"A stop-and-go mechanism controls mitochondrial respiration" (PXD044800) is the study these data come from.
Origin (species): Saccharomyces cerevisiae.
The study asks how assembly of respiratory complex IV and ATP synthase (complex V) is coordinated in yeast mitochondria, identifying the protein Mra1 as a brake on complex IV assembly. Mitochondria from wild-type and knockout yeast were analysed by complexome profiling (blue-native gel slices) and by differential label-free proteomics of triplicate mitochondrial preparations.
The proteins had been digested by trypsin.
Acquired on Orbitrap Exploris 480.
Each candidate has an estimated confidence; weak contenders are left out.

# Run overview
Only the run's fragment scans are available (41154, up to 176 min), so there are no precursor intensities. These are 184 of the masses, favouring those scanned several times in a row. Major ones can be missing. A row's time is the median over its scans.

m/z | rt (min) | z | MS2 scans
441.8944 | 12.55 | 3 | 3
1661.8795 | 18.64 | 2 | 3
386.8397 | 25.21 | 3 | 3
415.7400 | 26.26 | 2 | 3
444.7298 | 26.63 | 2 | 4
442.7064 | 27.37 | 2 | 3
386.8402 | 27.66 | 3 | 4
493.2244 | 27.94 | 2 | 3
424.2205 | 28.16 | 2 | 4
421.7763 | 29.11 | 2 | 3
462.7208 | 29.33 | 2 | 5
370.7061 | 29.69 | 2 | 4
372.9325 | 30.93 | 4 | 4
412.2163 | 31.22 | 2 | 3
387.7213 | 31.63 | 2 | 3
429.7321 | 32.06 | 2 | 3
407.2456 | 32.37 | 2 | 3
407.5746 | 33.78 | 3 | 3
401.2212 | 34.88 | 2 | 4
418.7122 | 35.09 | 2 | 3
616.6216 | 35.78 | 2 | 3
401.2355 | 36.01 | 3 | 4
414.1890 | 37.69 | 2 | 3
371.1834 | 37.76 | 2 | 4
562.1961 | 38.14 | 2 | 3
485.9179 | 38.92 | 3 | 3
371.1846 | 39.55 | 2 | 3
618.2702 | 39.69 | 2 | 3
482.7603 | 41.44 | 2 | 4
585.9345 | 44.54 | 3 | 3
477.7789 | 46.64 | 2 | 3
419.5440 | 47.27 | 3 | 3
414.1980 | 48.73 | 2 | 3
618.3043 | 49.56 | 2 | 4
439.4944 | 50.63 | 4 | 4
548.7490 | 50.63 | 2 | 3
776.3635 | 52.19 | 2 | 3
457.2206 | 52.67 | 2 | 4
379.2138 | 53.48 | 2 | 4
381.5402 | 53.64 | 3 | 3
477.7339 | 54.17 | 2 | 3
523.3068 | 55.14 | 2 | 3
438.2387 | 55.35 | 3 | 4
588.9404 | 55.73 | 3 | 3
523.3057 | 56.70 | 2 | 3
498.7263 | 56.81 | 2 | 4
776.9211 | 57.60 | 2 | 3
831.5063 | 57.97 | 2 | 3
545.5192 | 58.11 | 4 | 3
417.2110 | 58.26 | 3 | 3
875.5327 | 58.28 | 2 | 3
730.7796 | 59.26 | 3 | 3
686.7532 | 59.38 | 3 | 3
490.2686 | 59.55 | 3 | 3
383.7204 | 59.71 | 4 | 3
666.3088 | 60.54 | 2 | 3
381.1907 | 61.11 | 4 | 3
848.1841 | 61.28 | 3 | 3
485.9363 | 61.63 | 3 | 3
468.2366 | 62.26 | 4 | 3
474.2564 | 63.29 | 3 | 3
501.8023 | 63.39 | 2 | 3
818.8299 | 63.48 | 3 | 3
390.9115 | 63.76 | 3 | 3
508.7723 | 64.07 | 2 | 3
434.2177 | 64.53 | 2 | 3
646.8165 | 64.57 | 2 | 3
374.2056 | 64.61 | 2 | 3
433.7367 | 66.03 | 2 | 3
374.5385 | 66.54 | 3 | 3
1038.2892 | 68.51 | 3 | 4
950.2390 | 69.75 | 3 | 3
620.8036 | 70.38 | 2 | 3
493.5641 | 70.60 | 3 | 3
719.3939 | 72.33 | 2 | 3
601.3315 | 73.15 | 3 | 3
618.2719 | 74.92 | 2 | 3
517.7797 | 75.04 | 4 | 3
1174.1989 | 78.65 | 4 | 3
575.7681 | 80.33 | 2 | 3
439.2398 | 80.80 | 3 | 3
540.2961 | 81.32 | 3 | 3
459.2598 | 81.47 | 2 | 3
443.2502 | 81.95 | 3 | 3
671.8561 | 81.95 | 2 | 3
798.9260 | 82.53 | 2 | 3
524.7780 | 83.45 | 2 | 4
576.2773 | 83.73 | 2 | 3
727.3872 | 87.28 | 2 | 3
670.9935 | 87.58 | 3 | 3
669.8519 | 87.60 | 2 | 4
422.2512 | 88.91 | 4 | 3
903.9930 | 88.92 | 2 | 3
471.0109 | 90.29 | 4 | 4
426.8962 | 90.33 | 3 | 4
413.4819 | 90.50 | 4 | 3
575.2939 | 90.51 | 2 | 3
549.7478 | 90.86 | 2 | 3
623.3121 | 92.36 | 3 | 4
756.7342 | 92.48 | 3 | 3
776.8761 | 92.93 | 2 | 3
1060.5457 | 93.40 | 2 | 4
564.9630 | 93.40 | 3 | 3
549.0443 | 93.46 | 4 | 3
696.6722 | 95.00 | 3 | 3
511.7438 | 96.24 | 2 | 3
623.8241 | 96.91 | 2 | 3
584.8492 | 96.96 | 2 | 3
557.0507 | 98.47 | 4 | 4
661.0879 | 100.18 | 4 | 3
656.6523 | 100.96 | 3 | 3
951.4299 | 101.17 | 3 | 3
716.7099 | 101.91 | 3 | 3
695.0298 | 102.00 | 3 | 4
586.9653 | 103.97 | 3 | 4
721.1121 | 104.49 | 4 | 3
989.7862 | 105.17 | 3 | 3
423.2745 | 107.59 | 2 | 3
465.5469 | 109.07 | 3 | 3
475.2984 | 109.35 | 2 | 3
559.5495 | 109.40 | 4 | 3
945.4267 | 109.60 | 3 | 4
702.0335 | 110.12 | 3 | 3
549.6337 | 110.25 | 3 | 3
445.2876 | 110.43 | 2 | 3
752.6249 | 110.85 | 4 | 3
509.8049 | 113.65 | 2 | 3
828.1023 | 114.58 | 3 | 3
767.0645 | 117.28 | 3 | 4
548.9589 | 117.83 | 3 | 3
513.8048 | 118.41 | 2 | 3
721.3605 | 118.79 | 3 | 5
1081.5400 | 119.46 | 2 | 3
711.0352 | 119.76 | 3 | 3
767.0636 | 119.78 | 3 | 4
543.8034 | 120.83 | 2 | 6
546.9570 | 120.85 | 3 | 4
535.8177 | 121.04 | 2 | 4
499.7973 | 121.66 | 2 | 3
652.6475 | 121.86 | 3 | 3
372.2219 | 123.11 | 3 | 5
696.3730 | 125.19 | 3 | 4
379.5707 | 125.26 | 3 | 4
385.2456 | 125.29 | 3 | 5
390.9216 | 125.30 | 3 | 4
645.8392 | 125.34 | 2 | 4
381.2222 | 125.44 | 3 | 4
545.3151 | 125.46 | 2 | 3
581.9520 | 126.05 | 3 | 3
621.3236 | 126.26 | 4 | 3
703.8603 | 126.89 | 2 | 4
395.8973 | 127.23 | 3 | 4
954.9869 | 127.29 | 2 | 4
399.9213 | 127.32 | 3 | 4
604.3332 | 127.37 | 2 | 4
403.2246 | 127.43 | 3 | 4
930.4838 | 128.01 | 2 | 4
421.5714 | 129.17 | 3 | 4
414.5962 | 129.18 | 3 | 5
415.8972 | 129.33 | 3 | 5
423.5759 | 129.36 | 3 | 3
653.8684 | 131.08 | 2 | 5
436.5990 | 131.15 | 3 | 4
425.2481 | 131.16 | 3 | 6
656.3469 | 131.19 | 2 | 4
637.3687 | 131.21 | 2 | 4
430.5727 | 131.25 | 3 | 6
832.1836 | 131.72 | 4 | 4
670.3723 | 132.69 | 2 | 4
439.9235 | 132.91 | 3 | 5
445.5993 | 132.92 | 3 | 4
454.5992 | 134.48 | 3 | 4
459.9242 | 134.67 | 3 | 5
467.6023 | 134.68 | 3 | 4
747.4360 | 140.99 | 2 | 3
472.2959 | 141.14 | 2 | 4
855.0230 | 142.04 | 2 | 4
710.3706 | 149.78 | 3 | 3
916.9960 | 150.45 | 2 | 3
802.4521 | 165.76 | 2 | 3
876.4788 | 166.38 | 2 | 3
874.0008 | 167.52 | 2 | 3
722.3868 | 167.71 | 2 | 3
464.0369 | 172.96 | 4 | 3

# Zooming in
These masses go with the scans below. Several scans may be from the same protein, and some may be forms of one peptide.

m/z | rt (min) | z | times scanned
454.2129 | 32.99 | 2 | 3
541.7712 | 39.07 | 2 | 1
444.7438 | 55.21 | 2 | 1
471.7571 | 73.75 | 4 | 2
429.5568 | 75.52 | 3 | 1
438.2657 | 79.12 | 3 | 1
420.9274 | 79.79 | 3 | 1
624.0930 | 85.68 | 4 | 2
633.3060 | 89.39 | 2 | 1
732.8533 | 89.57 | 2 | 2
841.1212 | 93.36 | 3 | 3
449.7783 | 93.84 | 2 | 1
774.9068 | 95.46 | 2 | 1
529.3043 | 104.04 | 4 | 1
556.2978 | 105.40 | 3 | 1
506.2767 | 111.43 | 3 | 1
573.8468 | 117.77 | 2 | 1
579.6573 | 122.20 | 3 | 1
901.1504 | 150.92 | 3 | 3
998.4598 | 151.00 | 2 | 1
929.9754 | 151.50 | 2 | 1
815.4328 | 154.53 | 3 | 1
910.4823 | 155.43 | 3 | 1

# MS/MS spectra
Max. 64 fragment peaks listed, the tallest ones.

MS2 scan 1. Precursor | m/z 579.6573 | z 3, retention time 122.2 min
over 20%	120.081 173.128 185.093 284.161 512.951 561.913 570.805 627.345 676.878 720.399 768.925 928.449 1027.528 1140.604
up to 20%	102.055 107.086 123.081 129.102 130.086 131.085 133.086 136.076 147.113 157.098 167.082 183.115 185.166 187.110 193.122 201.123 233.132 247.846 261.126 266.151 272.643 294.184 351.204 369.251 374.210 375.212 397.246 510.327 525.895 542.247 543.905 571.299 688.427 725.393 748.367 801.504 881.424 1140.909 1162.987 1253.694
What each peak is: 147.11 = y1, 294.18 = y2, 351.20 = y3, 928.45 = y7, 1027.53 = y8, 1140.60 = y9, 570.81 = y9^2, 1253.69 = y10, 627.35 = y10^2, 676.88 = y11^2, 720.40 = y12^2, 768.93 = y13^2, 512.95 = y13^3, 201.12 = b2, 129.10 = y1-H2O, 130.09 = y1-NH3, 748.37 = y6-NH3, 183.12 = b2-H2O, 173.13 = a2, 157.10 = int PS-CO, 167.08 = int PS-H2O, 185.09 = int PS, 187.11 = int SV, 266.15 = int PSV-H2O, 284.16 = int PSV, 397.25 = int LPSV, 510.33 = int PSVLL, 102.06 = E immonium, 120.08 = F immonium, 136.08 = Y immonium
Candidate peptides:
1. SLPSVLLVYREEGFK (prob. 0.99)

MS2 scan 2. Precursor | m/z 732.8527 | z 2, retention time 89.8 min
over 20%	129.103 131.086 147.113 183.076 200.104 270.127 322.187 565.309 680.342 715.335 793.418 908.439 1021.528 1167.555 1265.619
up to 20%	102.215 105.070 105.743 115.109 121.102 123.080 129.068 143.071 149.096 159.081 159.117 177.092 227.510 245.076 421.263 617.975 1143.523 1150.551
What each peak is: 322.19 = y2, 565.31 = y4, 680.34 = y5, 793.42 = y6, 908.44 = y7, 1021.53 = y8, 1150.55 = y9, 1265.62 = y10, 200.10 = b2, 1143.52 = b10, 183.08 = b2-NH3, 245.08 = int DE
Candidate peptides:
1. AQDELDIDKDFR (prob. 0.99)

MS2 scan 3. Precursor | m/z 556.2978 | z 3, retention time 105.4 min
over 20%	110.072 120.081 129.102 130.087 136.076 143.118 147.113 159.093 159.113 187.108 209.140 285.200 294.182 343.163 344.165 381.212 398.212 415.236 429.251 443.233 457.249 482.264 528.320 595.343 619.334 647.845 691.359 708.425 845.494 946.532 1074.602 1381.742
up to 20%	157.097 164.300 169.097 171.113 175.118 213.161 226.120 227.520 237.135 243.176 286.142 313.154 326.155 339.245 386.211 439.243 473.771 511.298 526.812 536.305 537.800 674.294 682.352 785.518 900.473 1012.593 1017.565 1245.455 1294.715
What each peak is: 147.11 = y1, 294.18 = y2, 381.21 = y3, 482.26 = y4, 595.34 = y5, 708.43 = y6, 845.49 = y7, 946.53 = y8, 473.77 = y8^2, 1017.57 = y9, 1074.60 = y10, 537.80 = y10^2, 619.33 = y11^2, 647.85 = y12^2, 691.36 = y13^2, 187.11 = b2, 129.10 = y1-H2O, 130.09 = y1-NH3, 682.35 = y13-H2O^2, 169.10 = b2-H2O, 159.11 = a2, 110.07 = H immonium, 120.08 = F immonium, 136.08 = Y immonium
Candidate peptides:
1. VSVSGYGATHLLTSFK (prob. 0.99)

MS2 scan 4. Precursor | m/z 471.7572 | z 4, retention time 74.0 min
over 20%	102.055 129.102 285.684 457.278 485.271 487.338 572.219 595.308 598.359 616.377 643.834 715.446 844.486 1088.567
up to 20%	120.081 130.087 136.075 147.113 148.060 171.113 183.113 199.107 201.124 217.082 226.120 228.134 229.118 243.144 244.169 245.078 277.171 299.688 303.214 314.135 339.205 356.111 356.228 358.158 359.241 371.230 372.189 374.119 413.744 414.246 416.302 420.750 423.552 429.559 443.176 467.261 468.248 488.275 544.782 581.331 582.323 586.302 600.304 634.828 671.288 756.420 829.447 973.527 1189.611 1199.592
What each peak is: 147.11 = y1, 303.21 = y2, 416.30 = y3, 487.34 = y4, 244.17 = y4^2, 616.38 = y5, 715.45 = y6, 844.49 = y7, 973.53 = y8, 1088.57 = y9, 544.78 = y9^2, 1189.61 = y10, 595.31 = y10^2, 643.83 = y11^2, 429.56 = y11^3, 467.26 = y12^3, 228.13 = b2, 356.23 = b3, 485.27 = b4, 243.14 = b4^2, 598.36 = b5, 634.83 = b11^2, 129.10 = y1-H2O, 130.09 = y1-NH3, 299.69 = y5-H2O^2, 413.74 = y7-H2O^2, 586.30 = y10-H2O^2, 339.21 = b3-NH3, 468.25 = b4-NH3, 581.33 = b5-NH3, 457.28 = a4, 171.11 = int PT-CO, 199.11 = int PT, 201.12 = int EV-CO, 217.08 = int TD, 229.12 = int EV, 245.08 = int DE, 314.14 = int PTD, 356.11 = int DEE-H2O, 371.23 = int KEI, 372.19 = int NKE, 374.12 = int DEE, 443.18 = int PTDE, 572.22 = int PTDEE, 671.29 = int PTDEEV, 102.06 = E immonium
Candidate peptides:
1. LNKEIPTDEEVEAIRK (prob. 0.99)

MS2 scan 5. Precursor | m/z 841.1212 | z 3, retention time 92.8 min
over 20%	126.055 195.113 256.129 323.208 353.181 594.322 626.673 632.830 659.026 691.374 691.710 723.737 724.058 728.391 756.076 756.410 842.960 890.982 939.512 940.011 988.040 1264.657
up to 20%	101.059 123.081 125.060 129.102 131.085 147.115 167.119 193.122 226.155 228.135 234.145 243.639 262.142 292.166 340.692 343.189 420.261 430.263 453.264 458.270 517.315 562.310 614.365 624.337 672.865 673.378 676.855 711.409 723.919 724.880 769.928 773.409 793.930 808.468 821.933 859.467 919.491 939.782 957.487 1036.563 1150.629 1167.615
What each peak is: 147.12 = y1, 234.15 = y2, 430.26 = y4, 728.39 = y7, 1167.62 = y11, 1264.66 = y12, 632.83 = y12^2, 793.93 = y15^2, 890.98 = y17^2, 939.51 = y18^2, 988.04 = y19^2, 1036.56 = y20^2, 756.08 = y22^3, 256.13 = b2, 353.18 = b3, 129.10 = y1-H2O, 228.14 = a2, 292.17 = int PPP, 323.21 = int PPK, 420.26 = int PPPK, 517.32 = int PPPPK, 614.37 = int PPPPPK, 756.41 = y22^3 13C, 940.01 = y18^2 13C
Candidate peptides:
1. (+27.99)-NIPPPPPPPPPKPPLNDPSNPVSK (prob. 0.75)

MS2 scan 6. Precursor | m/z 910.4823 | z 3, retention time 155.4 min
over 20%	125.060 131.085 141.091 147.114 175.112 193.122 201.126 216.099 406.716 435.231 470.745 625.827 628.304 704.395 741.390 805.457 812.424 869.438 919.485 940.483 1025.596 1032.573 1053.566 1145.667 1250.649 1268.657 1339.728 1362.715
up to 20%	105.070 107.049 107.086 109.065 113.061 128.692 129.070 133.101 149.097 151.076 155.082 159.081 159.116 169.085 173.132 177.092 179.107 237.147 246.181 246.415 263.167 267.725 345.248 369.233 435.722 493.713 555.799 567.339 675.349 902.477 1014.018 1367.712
What each peak is: 147.11 = y1, 246.18 = y2, 345.25 = y3, 173.13 = y3^2, 704.40 = y6, 805.46 = y7, 919.49 = y8, 1032.57 = y9, 1145.67 = y10, 1362.72 = y12, 628.30 = b5, 741.39 = b6, 812.42 = b7, 406.72 = b7^2, 869.44 = b8, 435.23 = b8^2, 940.48 = b9, 470.75 = b9^2, 1053.57 = b10, 555.80 = b11^2, 1268.66 = b13, 1367.71 = b14, 1250.65 = b13-H2O, 625.83 = b13-H2O^2, 675.35 = b14-H2O^2, 1339.73 = a14, 216.10 = int NT
Candidate peptides:
1. (+27.99)-TRNDLIAGAIGGTVGC(+57.02)LLNTPFDVVK (prob. 0.80)

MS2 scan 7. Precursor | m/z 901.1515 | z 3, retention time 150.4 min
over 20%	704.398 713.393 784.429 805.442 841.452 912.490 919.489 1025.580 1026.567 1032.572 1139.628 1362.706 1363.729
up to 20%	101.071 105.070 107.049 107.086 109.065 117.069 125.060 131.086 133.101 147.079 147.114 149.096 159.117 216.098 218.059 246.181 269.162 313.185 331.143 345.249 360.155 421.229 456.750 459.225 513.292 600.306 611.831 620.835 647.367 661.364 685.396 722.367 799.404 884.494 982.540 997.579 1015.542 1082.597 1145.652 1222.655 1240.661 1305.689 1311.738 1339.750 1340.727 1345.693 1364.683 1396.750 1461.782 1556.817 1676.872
What each peak is: 147.11 = y1, 246.18 = y2, 345.25 = y3, 704.40 = y6, 805.44 = y7, 919.49 = y8, 1032.57 = y9, 1145.65 = y10, 1305.69 = y11, 1362.71 = y12, 1461.78 = y13, 1676.87 = y16, 1222.66 = y24^2, 600.31 = b5, 713.39 = b6, 784.43 = b7, 841.45 = b8, 421.23 = b8^2, 912.49 = b9, 456.75 = b9^2, 1025.58 = b10, 513.29 = b10^2, 1082.60 = b11, 1139.63 = b12, 1240.66 = b13, 620.84 = b13^2, 1339.75 = b14, 1396.75 = b15, 1015.54 = y9-NH3, 1345.69 = y12-NH3, 611.83 = b13-H2O^2, 661.36 = b14-H2O^2, 685.40 = a6, 884.49 = a9, 997.58 = a10, 1311.74 = a14, 216.10 = int NT, 218.06 = int GC(+57.02), 313.19 = int IAGA, 331.14 = int GC(+57.02)L, 360.16 = int PFD, 459.23 = int PFDV
Candidate peptides:
1. TRNDLIAGAIGGTVGC(+57.02)LLNTPFDVVK (prob. 0.99)

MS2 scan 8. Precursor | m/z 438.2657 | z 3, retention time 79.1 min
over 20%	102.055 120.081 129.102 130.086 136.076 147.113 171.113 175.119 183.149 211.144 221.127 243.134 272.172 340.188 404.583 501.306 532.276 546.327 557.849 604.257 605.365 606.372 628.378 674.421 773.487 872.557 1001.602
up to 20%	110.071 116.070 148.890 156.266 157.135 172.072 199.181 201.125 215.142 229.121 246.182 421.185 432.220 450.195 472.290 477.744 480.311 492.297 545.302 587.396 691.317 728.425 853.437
What each peak is: 147.11 = y1, 246.18 = y2, 546.33 = y5, 674.42 = y6, 773.49 = y7, 872.56 = y8, 1001.60 = y9, 501.31 = y9^2, 557.85 = y10^2, 606.37 = y11^2, 404.58 = y11^3, 129.10 = y1-H2O, 130.09 = y1-NH3, 492.30 = y9-H2O^2, 171.11 = a2, 340.19 = int PIE, 102.06 = E immonium
Candidate peptides:
1. TPIEVVKNSVVK (prob. 0.99)

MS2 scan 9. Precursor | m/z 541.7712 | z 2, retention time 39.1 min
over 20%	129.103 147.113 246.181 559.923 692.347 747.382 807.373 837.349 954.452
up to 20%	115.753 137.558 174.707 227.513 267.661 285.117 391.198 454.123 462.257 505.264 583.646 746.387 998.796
What each peak is: 147.11 = y1, 246.18 = y2, 462.26 = y4, 692.35 = y6, 807.37 = y7, 954.45 = y8, 391.20 = b3, 129.10 = y1-H2O
Candidate peptides:
1. KFN(+0.98)TETDVK (prob. 0.99)

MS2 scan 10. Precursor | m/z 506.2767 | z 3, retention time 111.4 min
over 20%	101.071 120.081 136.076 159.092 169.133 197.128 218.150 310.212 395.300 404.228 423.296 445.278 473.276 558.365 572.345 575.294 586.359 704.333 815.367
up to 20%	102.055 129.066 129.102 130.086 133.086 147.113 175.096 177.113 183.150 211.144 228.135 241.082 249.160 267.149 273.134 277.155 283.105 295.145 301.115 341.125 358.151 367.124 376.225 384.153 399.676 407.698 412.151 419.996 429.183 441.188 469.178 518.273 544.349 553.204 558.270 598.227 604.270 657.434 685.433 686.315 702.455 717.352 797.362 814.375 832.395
What each peak is: 147.11 = y1, 218.15 = y2, 404.23 = y3, 518.27 = y4, 575.29 = y5, 704.33 = y6, 832.40 = y7, 211.14 = b2, 310.21 = b3, 423.30 = b4, 586.36 = b5, 685.43 = b6, 129.10 = y1-H2O, 130.09 = y1-NH3, 558.27 = y5-NH3, 815.37 = y7-NH3, 407.70 = y7-H2O^2, 183.15 = a2, 395.30 = a4, 558.37 = a5, 657.43 = a6, 169.13 = int PV-CO, 197.13 = int PV, 228.14 = int VQ, 249.16 = int LY-CO, 277.16 = int LY, 283.11 = int EGN-H2O, 301.12 = int EGN, 358.15 = int GNW, 376.23 = int VLY, 473.28 = int PVLY, 572.35 = int PVLYV, 101.07 = Q immonium, 102.06 = E immonium, 136.08 = Y immonium, 159.09 = W immonium
Candidate peptides:
1. IPVLYVQEGNWAK (prob. 0.99)

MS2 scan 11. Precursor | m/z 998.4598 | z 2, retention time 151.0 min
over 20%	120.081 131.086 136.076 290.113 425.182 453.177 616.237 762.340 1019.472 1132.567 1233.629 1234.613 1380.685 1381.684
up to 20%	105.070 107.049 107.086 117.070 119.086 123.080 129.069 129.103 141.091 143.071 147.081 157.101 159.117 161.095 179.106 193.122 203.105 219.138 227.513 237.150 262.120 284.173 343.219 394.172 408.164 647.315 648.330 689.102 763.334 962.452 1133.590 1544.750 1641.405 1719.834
What each peak is: 284.17 = y2, 647.32 = y5, 762.34 = y6, 962.45 = y8, 1019.47 = y9, 1132.57 = y10, 1233.63 = y11, 1380.69 = y12, 290.11 = b2, 453.18 = b3, 616.24 = b4, 129.10 = y1-H2O, 262.12 = a2, 425.18 = a3, 120.08 = F immonium, 136.08 = Y immonium, 1381.68 = y12 13C
Candidate peptides:
1. (+27.99)-NFYYFTIGSIDSFEHK (prob. 0.85)

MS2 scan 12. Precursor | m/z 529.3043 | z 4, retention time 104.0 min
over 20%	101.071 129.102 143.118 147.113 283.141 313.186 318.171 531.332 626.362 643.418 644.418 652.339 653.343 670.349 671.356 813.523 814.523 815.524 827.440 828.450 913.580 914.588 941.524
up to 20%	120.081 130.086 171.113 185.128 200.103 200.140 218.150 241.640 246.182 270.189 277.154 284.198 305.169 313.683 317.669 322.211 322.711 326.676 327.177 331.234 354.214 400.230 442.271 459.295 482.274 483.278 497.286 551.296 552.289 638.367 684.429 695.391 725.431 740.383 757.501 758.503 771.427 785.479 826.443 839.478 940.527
What each peak is: 147.11 = y1, 246.18 = y2, 684.43 = y6, 785.48 = y7, 913.58 = y8, 354.21 = y9^3, 638.37 = y11^2, 695.39 = y12^2, 270.19 = b2, 626.36 = b5, 313.68 = b5^2, 725.43 = b6, 839.48 = b7, 129.10 = y1-H2O, 130.09 = y1-NH3, 305.17 = b5-NH3^2, 101.07 = Q immonium, 120.08 = F immonium, 914.59 = y8 13C
Candidate peptides:
1. IRLQDVNSQFKTPIEVVK (prob. 0.99)
Probable co-eluting peptide: KAPGQSTVGLLAQLAK/3 at m/z 527.98, with 200.14 = b2, 218.15 = y2, 331.23 = y3, 459.30 = y4, 482.27 = b5, 643.42 = y6, 670.35 = b7, 813.52 = y8, 826.44 = b9

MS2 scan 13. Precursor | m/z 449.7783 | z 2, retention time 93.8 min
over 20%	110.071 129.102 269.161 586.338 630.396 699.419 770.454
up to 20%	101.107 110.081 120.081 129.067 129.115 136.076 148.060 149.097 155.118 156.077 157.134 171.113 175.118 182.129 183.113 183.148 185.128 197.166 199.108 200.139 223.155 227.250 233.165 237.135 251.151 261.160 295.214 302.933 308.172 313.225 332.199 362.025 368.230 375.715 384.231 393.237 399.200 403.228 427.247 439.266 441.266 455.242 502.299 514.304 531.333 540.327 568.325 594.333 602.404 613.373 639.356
What each peak is: 269.16 = y2, 368.23 = y3, 439.27 = y4, 586.34 = y5, 699.42 = y6, 770.45 = y7, 200.14 = b2, 313.23 = b3, 531.33 = b5, 630.40 = b6, 384.23 = b7^2, 251.15 = y2-H2O, 182.13 = b2-H2O, 183.11 = b2-NH3, 295.21 = b3-H2O, 514.30 = b5-NH3, 613.37 = b6-NH3, 375.72 = b7-NH3^2, 101.11 = a1, 602.40 = a6, 441.27 = precursor-NH3^2, 157.13 = int AI-CO, 171.11 = int AV, 185.13 = int AI, 233.17 = int IF-CO, 237.14 = int VH, 261.16 = int IF, 308.17 = int AVH, 332.20 = int AIF, 455.24 = int FAVH, 110.07 = H immonium, 120.08 = F immonium
Candidate peptides:
1. KAIFAVHL (prob. 0.99)

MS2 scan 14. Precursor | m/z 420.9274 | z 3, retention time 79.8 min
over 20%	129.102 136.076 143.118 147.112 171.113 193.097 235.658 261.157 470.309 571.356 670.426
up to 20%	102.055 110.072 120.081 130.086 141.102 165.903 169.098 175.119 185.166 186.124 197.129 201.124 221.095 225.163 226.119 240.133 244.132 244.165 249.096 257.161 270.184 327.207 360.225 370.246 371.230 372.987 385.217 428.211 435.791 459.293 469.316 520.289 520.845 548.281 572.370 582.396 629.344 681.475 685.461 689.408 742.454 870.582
What each peak is: 147.11 = y1, 261.16 = y2, 360.23 = y3, 459.29 = y4, 572.37 = y5, 685.46 = y6, 870.58 = y7, 435.79 = y7^2, 520.85 = y9^2, 221.10 = b2, 689.41 = b6, 129.10 = y1-H2O, 130.09 = y1-NH3, 244.13 = y2-NH3, 193.10 = a2, 370.25 = int AK(+57.02)L, 469.32 = int VAK(+57.02)L, 136.08 = Y immonium
Candidate peptides:
1. GYVAK(+57.02)LIVVNK (prob. 0.90)

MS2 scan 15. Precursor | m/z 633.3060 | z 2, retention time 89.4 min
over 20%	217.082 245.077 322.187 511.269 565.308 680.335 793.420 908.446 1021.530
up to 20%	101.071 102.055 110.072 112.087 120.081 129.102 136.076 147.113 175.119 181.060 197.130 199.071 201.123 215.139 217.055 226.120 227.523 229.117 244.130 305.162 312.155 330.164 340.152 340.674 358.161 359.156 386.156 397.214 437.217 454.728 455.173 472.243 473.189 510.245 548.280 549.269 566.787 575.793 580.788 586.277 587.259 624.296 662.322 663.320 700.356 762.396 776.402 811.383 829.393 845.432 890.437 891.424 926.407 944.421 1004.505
Compared with scan 2, the neutral mass is about 199.09 Da lighter. Shared peaks include that scan's y2, y4, y5, y6, y7 and y8. Moved by the same mass: scan 2's b10 to 944.42 (b8 here).
What each peak is: 175.12 = y1, 322.19 = y2, 437.22 = y3, 565.31 = y4, 680.34 = y5, 340.67 = y5^2, 793.42 = y6, 397.21 = y6^2, 908.45 = y7, 454.73 = y7^2, 1021.53 = y8, 511.27 = y8^2, 575.79 = y9^2, 245.08 = b2, 358.16 = b3, 473.19 = b4, 586.28 = b5, 829.39 = b7, 944.42 = b8, 305.16 = y2-NH3, 548.28 = y4-NH3, 662.32 = y5-H2O, 890.44 = y7-H2O, 891.42 = y7-NH3, 1004.51 = y8-NH3, 566.79 = y9-H2O^2, 340.15 = b3-H2O, 455.17 = b4-H2O, 811.38 = b7-H2O, 926.41 = b8-H2O, 217.08 = a2, 330.16 = a3, 624.30 = precursor-H2O^2, 201.12 = int LD-CO, 229.12 = int LD, 244.13 = int DK, 359.16 = int DKD, 472.24 = int DIDK, 102.06 = E immonium, 112.09 = R-NH3 immonium, 120.08 = F immonium
Candidate peptides:
1. DELDIDKDFR (prob. 0.99)

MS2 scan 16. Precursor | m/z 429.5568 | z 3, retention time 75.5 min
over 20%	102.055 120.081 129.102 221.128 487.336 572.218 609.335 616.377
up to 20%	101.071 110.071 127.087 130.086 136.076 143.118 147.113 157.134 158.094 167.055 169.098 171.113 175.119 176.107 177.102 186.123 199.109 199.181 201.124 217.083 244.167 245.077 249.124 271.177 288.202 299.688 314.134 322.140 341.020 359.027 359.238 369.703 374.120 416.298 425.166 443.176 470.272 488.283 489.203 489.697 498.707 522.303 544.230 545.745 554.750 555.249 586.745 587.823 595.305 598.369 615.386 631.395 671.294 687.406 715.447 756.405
Relative to scan 4, this peptide measures about 597.35 Da lighter. Recurring here: that scan's y1, y3, y4, y4^2, y5, y6 and y10^2.
What each peak is: 147.11 = y1, 416.30 = y3, 487.34 = y4, 244.17 = y4^2, 616.38 = y5, 715.45 = y6, 595.31 = y10^2, 199.11 = b2, 314.13 = b3, 443.18 = b4, 572.22 = b5, 671.29 = b6, 129.10 = y1-H2O, 130.09 = y1-NH3, 598.37 = y5-H2O, 299.69 = y5-H2O^2, 425.17 = b4-H2O, 171.11 = a2, 374.12 = int DEE, 470.27 = int EAIR, 102.06 = E immonium
Candidate peptides:
1. PTDEEVEAIRK (prob. 0.99)

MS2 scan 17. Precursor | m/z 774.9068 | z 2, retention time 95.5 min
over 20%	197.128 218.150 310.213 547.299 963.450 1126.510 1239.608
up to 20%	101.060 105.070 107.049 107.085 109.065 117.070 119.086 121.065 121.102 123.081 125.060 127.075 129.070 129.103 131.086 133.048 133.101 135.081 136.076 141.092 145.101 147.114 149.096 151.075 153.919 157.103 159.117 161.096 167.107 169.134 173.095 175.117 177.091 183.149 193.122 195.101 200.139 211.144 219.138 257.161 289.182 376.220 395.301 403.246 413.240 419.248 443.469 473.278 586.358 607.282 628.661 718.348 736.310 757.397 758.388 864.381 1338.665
Relative to scan 10, the neutral mass is about 31.99 Da heavier. Recurring here: scan 10's b2, b3, b5, y1 and y2. Moved by the same mass: that scan's y5 to 607.28, y7 to 864.38.
What each peak is: 147.11 = y1, 218.15 = y2, 607.28 = y5, 864.38 = y7, 963.45 = y8, 1126.51 = y9, 1239.61 = y10, 1338.67 = y11, 211.14 = b2, 310.21 = b3, 586.36 = b5, 129.10 = y1-H2O, 200.14 = y2-H2O, 183.15 = a2, 376.22 = int VLY, 473.28 = int PVLY, 136.08 = Y immonium
Candidate peptides:
1. IPVLYVQEGNW(+31.99)AK (prob. 0.85)

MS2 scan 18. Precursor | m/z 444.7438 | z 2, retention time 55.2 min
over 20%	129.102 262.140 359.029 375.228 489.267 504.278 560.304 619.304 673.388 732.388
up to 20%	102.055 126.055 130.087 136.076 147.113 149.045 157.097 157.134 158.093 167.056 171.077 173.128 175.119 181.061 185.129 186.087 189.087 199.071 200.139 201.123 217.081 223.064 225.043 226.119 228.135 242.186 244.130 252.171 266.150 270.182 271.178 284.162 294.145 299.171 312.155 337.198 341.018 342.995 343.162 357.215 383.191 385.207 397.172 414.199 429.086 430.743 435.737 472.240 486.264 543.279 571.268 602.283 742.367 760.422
What each peak is: 175.12 = y1, 504.28 = y4, 619.30 = y5, 732.39 = y6, 157.10 = b1, 270.18 = b2, 385.21 = b3, 158.09 = y1-NH3, 271.18 = y2-NH3, 486.26 = y4-H2O, 244.13 = y4-NH3^2, 602.28 = y5-NH3, 252.17 = b2-H2O, 129.10 = a1, 242.19 = a2, 357.22 = a3, 435.74 = precursor-H2O^2, 102.06 = E immonium
Candidate peptides:
1. (+27.99)-KIDESIR (prob. 0.55)
2. K(+27.99)IDESIR (prob. 0.35)
The peaks do not settle the modification site.

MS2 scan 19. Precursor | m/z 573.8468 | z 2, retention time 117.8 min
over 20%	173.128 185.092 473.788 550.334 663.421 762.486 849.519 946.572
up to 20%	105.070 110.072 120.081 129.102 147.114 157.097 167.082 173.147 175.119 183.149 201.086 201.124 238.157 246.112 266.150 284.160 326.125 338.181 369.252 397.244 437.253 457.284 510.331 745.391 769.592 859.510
Against scan 1, this peptide measures about 590.27 Da lighter. Recurring here: that scan's b2. Shifted by that mass, divided by the ion's charge: scan 1's y7 to 338.18 (y2 here), y8 to 437.25 (y3 here), y9 to 550.33 (y4 here), y10 to 663.42 (y5 here), y13^2 to 473.79 (y8^2 here).
What each peak is: 175.12 = y1, 338.18 = y2, 437.25 = y3, 550.33 = y4, 663.42 = y5, 762.49 = y6, 849.52 = y7, 946.57 = y8, 473.79 = y8^2, 201.12 = b2, 173.13 = a2, 157.10 = int PS-CO, 167.08 = int PS-H2O, 185.09 = int PS, 266.15 = int PSV-H2O, 284.16 = int PSV, 397.24 = int LPSV, 510.33 = int PSVLL
Candidate peptides:
1. SLPSVLLVYR (prob. 0.99)

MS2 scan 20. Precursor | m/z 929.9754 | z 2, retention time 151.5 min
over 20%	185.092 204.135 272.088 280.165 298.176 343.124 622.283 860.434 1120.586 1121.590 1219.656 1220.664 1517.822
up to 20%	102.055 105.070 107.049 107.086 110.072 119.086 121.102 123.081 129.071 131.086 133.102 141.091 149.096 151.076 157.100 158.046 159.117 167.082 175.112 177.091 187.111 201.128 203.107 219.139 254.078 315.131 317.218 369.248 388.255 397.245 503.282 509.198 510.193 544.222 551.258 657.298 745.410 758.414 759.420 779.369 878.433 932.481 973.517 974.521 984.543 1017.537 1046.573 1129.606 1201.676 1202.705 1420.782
What each peak is: 204.14 = y2, 317.22 = y3, 388.26 = y4, 503.28 = y5, 745.41 = y7, 860.43 = y8, 973.52 = y9, 1120.59 = y10, 1219.66 = y11, 158.05 = b1, 272.09 = b2, 343.12 = b3, 187.11 = y2-NH3, 254.08 = b2-H2O, 509.20 = b5-H2O, 622.28 = b6-H2O, 315.13 = a3, 167.08 = int PS-H2O, 185.09 = int PS, 280.17 = int PSI-H2O, 298.18 = int PSI, 397.25 = int PSIV, 102.06 = E immonium, 1121.59 = y10 13C, 1220.66 = y11 13C
Candidate peptides:
1. (+27.99)-ENAPSIVFIDEIDAIGK (prob. 0.90)

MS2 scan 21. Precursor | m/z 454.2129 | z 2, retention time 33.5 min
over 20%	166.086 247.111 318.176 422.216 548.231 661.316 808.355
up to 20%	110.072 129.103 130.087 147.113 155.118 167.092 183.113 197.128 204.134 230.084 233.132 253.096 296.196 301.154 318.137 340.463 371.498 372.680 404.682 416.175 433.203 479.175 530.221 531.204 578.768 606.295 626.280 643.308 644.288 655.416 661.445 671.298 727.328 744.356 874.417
What each peak is: 147.11 = y1, 204.13 = y2, 318.18 = y3, 433.20 = y4, 548.23 = y5, 661.32 = y6, 808.36 = y7, 404.68 = y7^2, 247.11 = b2, 129.10 = y1-H2O, 130.09 = y1-NH3, 301.15 = y3-NH3, 416.18 = y4-NH3, 530.22 = y5-H2O, 531.20 = y5-NH3, 643.31 = y6-H2O, 644.29 = y6-NH3, 744.36 = y7-CH4SO, 372.68 = y7-CH4SO^2, 183.11 = b2-CH4SO, 296.20 = b3-CH4SO, 422.22 = precursor-CH4SO^2
Candidate peptides:
1. VM(+15.99)LN(+0.98)DNGK (prob. 0.99)

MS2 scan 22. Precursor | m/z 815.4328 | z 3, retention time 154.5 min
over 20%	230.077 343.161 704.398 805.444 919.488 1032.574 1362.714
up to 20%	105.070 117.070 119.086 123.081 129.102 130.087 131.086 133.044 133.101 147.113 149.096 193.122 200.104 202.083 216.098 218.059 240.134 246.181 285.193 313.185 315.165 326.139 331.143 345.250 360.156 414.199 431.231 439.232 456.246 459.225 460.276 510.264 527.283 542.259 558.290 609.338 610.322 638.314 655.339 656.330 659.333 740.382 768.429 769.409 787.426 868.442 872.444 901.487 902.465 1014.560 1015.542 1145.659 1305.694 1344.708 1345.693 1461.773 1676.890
Compared with scan 7, this peptide measures about 257.16 Da lighter. Shared peaks include that scan's y6, y7, y8, y9, y10, y11, y12 and y13. Moved by the same mass: that scan's b6 to 456.25 (b4 here), b7 to 527.28 (b5 here), b9 to 655.34 (b7 here), b10 to 768.43 (b8 here).
What each peak is: 147.11 = y1, 246.18 = y2, 345.25 = y3, 460.28 = y4, 704.40 = y6, 805.44 = y7, 919.49 = y8, 1032.57 = y9, 1145.66 = y10, 1305.69 = y11, 1362.71 = y12, 1461.77 = y13, 230.08 = b2, 343.16 = b3, 456.25 = b4, 527.28 = b5, 655.34 = b7, 768.43 = b8, 129.10 = y1-H2O, 130.09 = y1-NH3, 787.43 = y7-H2O, 901.49 = y8-H2O, 902.47 = y8-NH3, 1014.56 = y9-H2O, 1015.54 = y9-NH3, 1344.71 = y12-H2O, 1345.69 = y12-NH3, 326.14 = b3-NH3, 638.31 = b7-NH3, 202.08 = a2, 315.17 = a3, 200.10 = int AGA, 216.10 = int NT, 218.06 = int GC(+57.02), 313.19 = int IAGA, 331.14 = int GC(+57.02)L, 360.16 = int PFD, 459.23 = int PFDV, 558.29 = int PFDVV, 133.04 = C(cam) immonium
Candidate peptides:
1. NDLIAGAIGGTVGC(+57.02)LLNTPFDVVK (prob. 0.99)

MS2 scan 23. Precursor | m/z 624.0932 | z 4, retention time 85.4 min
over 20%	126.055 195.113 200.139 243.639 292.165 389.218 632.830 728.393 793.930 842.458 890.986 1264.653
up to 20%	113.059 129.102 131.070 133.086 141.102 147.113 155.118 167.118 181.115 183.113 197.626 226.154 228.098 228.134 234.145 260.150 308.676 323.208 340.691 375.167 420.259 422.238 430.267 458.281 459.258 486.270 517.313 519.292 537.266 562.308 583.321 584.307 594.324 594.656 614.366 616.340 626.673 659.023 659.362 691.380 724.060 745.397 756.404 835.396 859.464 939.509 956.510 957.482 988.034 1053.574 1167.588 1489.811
What each peak is: 147.11 = y1, 234.15 = y2, 430.27 = y4, 728.39 = y7, 1167.59 = y11, 584.31 = y11^2, 1264.65 = y12, 632.83 = y12^2, 1489.81 = y14, 745.40 = y14^2, 793.93 = y15^2, 842.46 = y16^2, 890.99 = y17^2, 594.32 = y17^3, 939.51 = y18^2, 626.67 = y18^3, 988.03 = y19^2, 659.02 = y19^3, 691.38 = y20^3, 228.13 = b2, 422.24 = b4, 519.29 = b5, 616.34 = b6, 129.10 = y1-H2O, 200.14 = a2, 167.12 = int PP-CO, 195.11 = int PP, 226.15 = int PK, 292.17 = int PPP, 323.21 = int PPK, 389.22 = int PPPP, 420.26 = int PPPK, 486.27 = int PPPPP, 517.31 = int PPPPK, 537.27 = int PPLND, 583.32 = int PPPPPP, 614.37 = int PPPPPK, 594.66 = y17^3 13C, 659.36 = y19^3 13C
Candidate peptides:
1. NIPPPPPPPPPKPPLNDPSNPVSK (prob. 0.99)

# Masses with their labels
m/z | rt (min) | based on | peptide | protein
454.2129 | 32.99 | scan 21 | VM(+15.99)LN(+0.98)DNGK | YTA12
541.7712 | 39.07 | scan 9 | KFN(+0.98)TETDVK | YTA12
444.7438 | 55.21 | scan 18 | (+27.99)-KIDESIR (site uncertain) | YTA12
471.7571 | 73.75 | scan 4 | LNKEIPTDEEVEAIRK | YTA12
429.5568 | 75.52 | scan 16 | PTDEEVEAIRK | YTA12
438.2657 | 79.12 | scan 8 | TPIEVVKNSVVK | ODC1
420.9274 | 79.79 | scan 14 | GYVAK(+57.02)LIVVNK | YTA12
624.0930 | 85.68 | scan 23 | NIPPPPPPPPPKPPLNDPSNPVSK | YTA12
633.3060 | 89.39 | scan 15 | DELDIDKDFR | YTA12
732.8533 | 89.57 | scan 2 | AQDELDIDKDFR | YTA12
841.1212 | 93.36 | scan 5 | (+27.99)-NIPPPPPPPPPKPPLNDPSNPVSK (uncertain) | YTA12, if the peptide is right
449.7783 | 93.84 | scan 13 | KAIFAVHL | YTA12
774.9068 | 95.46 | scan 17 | IPVLYVQEGNW(+31.99)AK | YTA12
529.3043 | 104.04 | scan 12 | IRLQDVNSQFKTPIEVVK | ODC1
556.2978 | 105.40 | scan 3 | VSVSGYGATHLLTSFK | RMD9
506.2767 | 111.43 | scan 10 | IPVLYVQEGNWAK | YTA12
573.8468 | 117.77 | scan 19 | SLPSVLLVYR | ODC1
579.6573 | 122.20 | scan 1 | SLPSVLLVYREEGFK | ODC1
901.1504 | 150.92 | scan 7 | TRNDLIAGAIGGTVGC(+57.02)LLNTPFDVVK | ODC1
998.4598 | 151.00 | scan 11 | (+27.99)-NFYYFTIGSIDSFEHK | YTA12
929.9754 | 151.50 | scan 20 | (+27.99)-ENAPSIVFIDEIDAIGK | YTA12
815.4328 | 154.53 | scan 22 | NDLIAGAIGGTVGC(+57.02)LLNTPFDVVK | ODC1
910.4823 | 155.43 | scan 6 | (+27.99)-TRNDLIAGAIGGTVGC(+57.02)LLNTPFDVVK (uncertain) | ODC1, if the peptide is right

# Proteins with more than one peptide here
- Scans 1, 7, 8, 12, 19 and 22: 6 peptides of Mitochondrial 2-oxodicarboxylate carrier 1 (ODC1, Q03028). These scans cover residues 148-170, 215-240 and 256-270 of its 310 residues. Scan 6 may belong here too.
- Scans 2, 4, 9, 10, 11, 13, 14, 15, 16, 17, 18, 20, 21 and 23: 13 peptides of Mitochondrial inner membrane m-AAA protease component YTA12 (YTA12, P40341). These scans cover residues 60-75, 99-105, 153-176, 219-229, 234-241, 250-265, 269-293, 336-344, 438-454 and 525-532 of its 825 residues. Scan 5 may belong here too.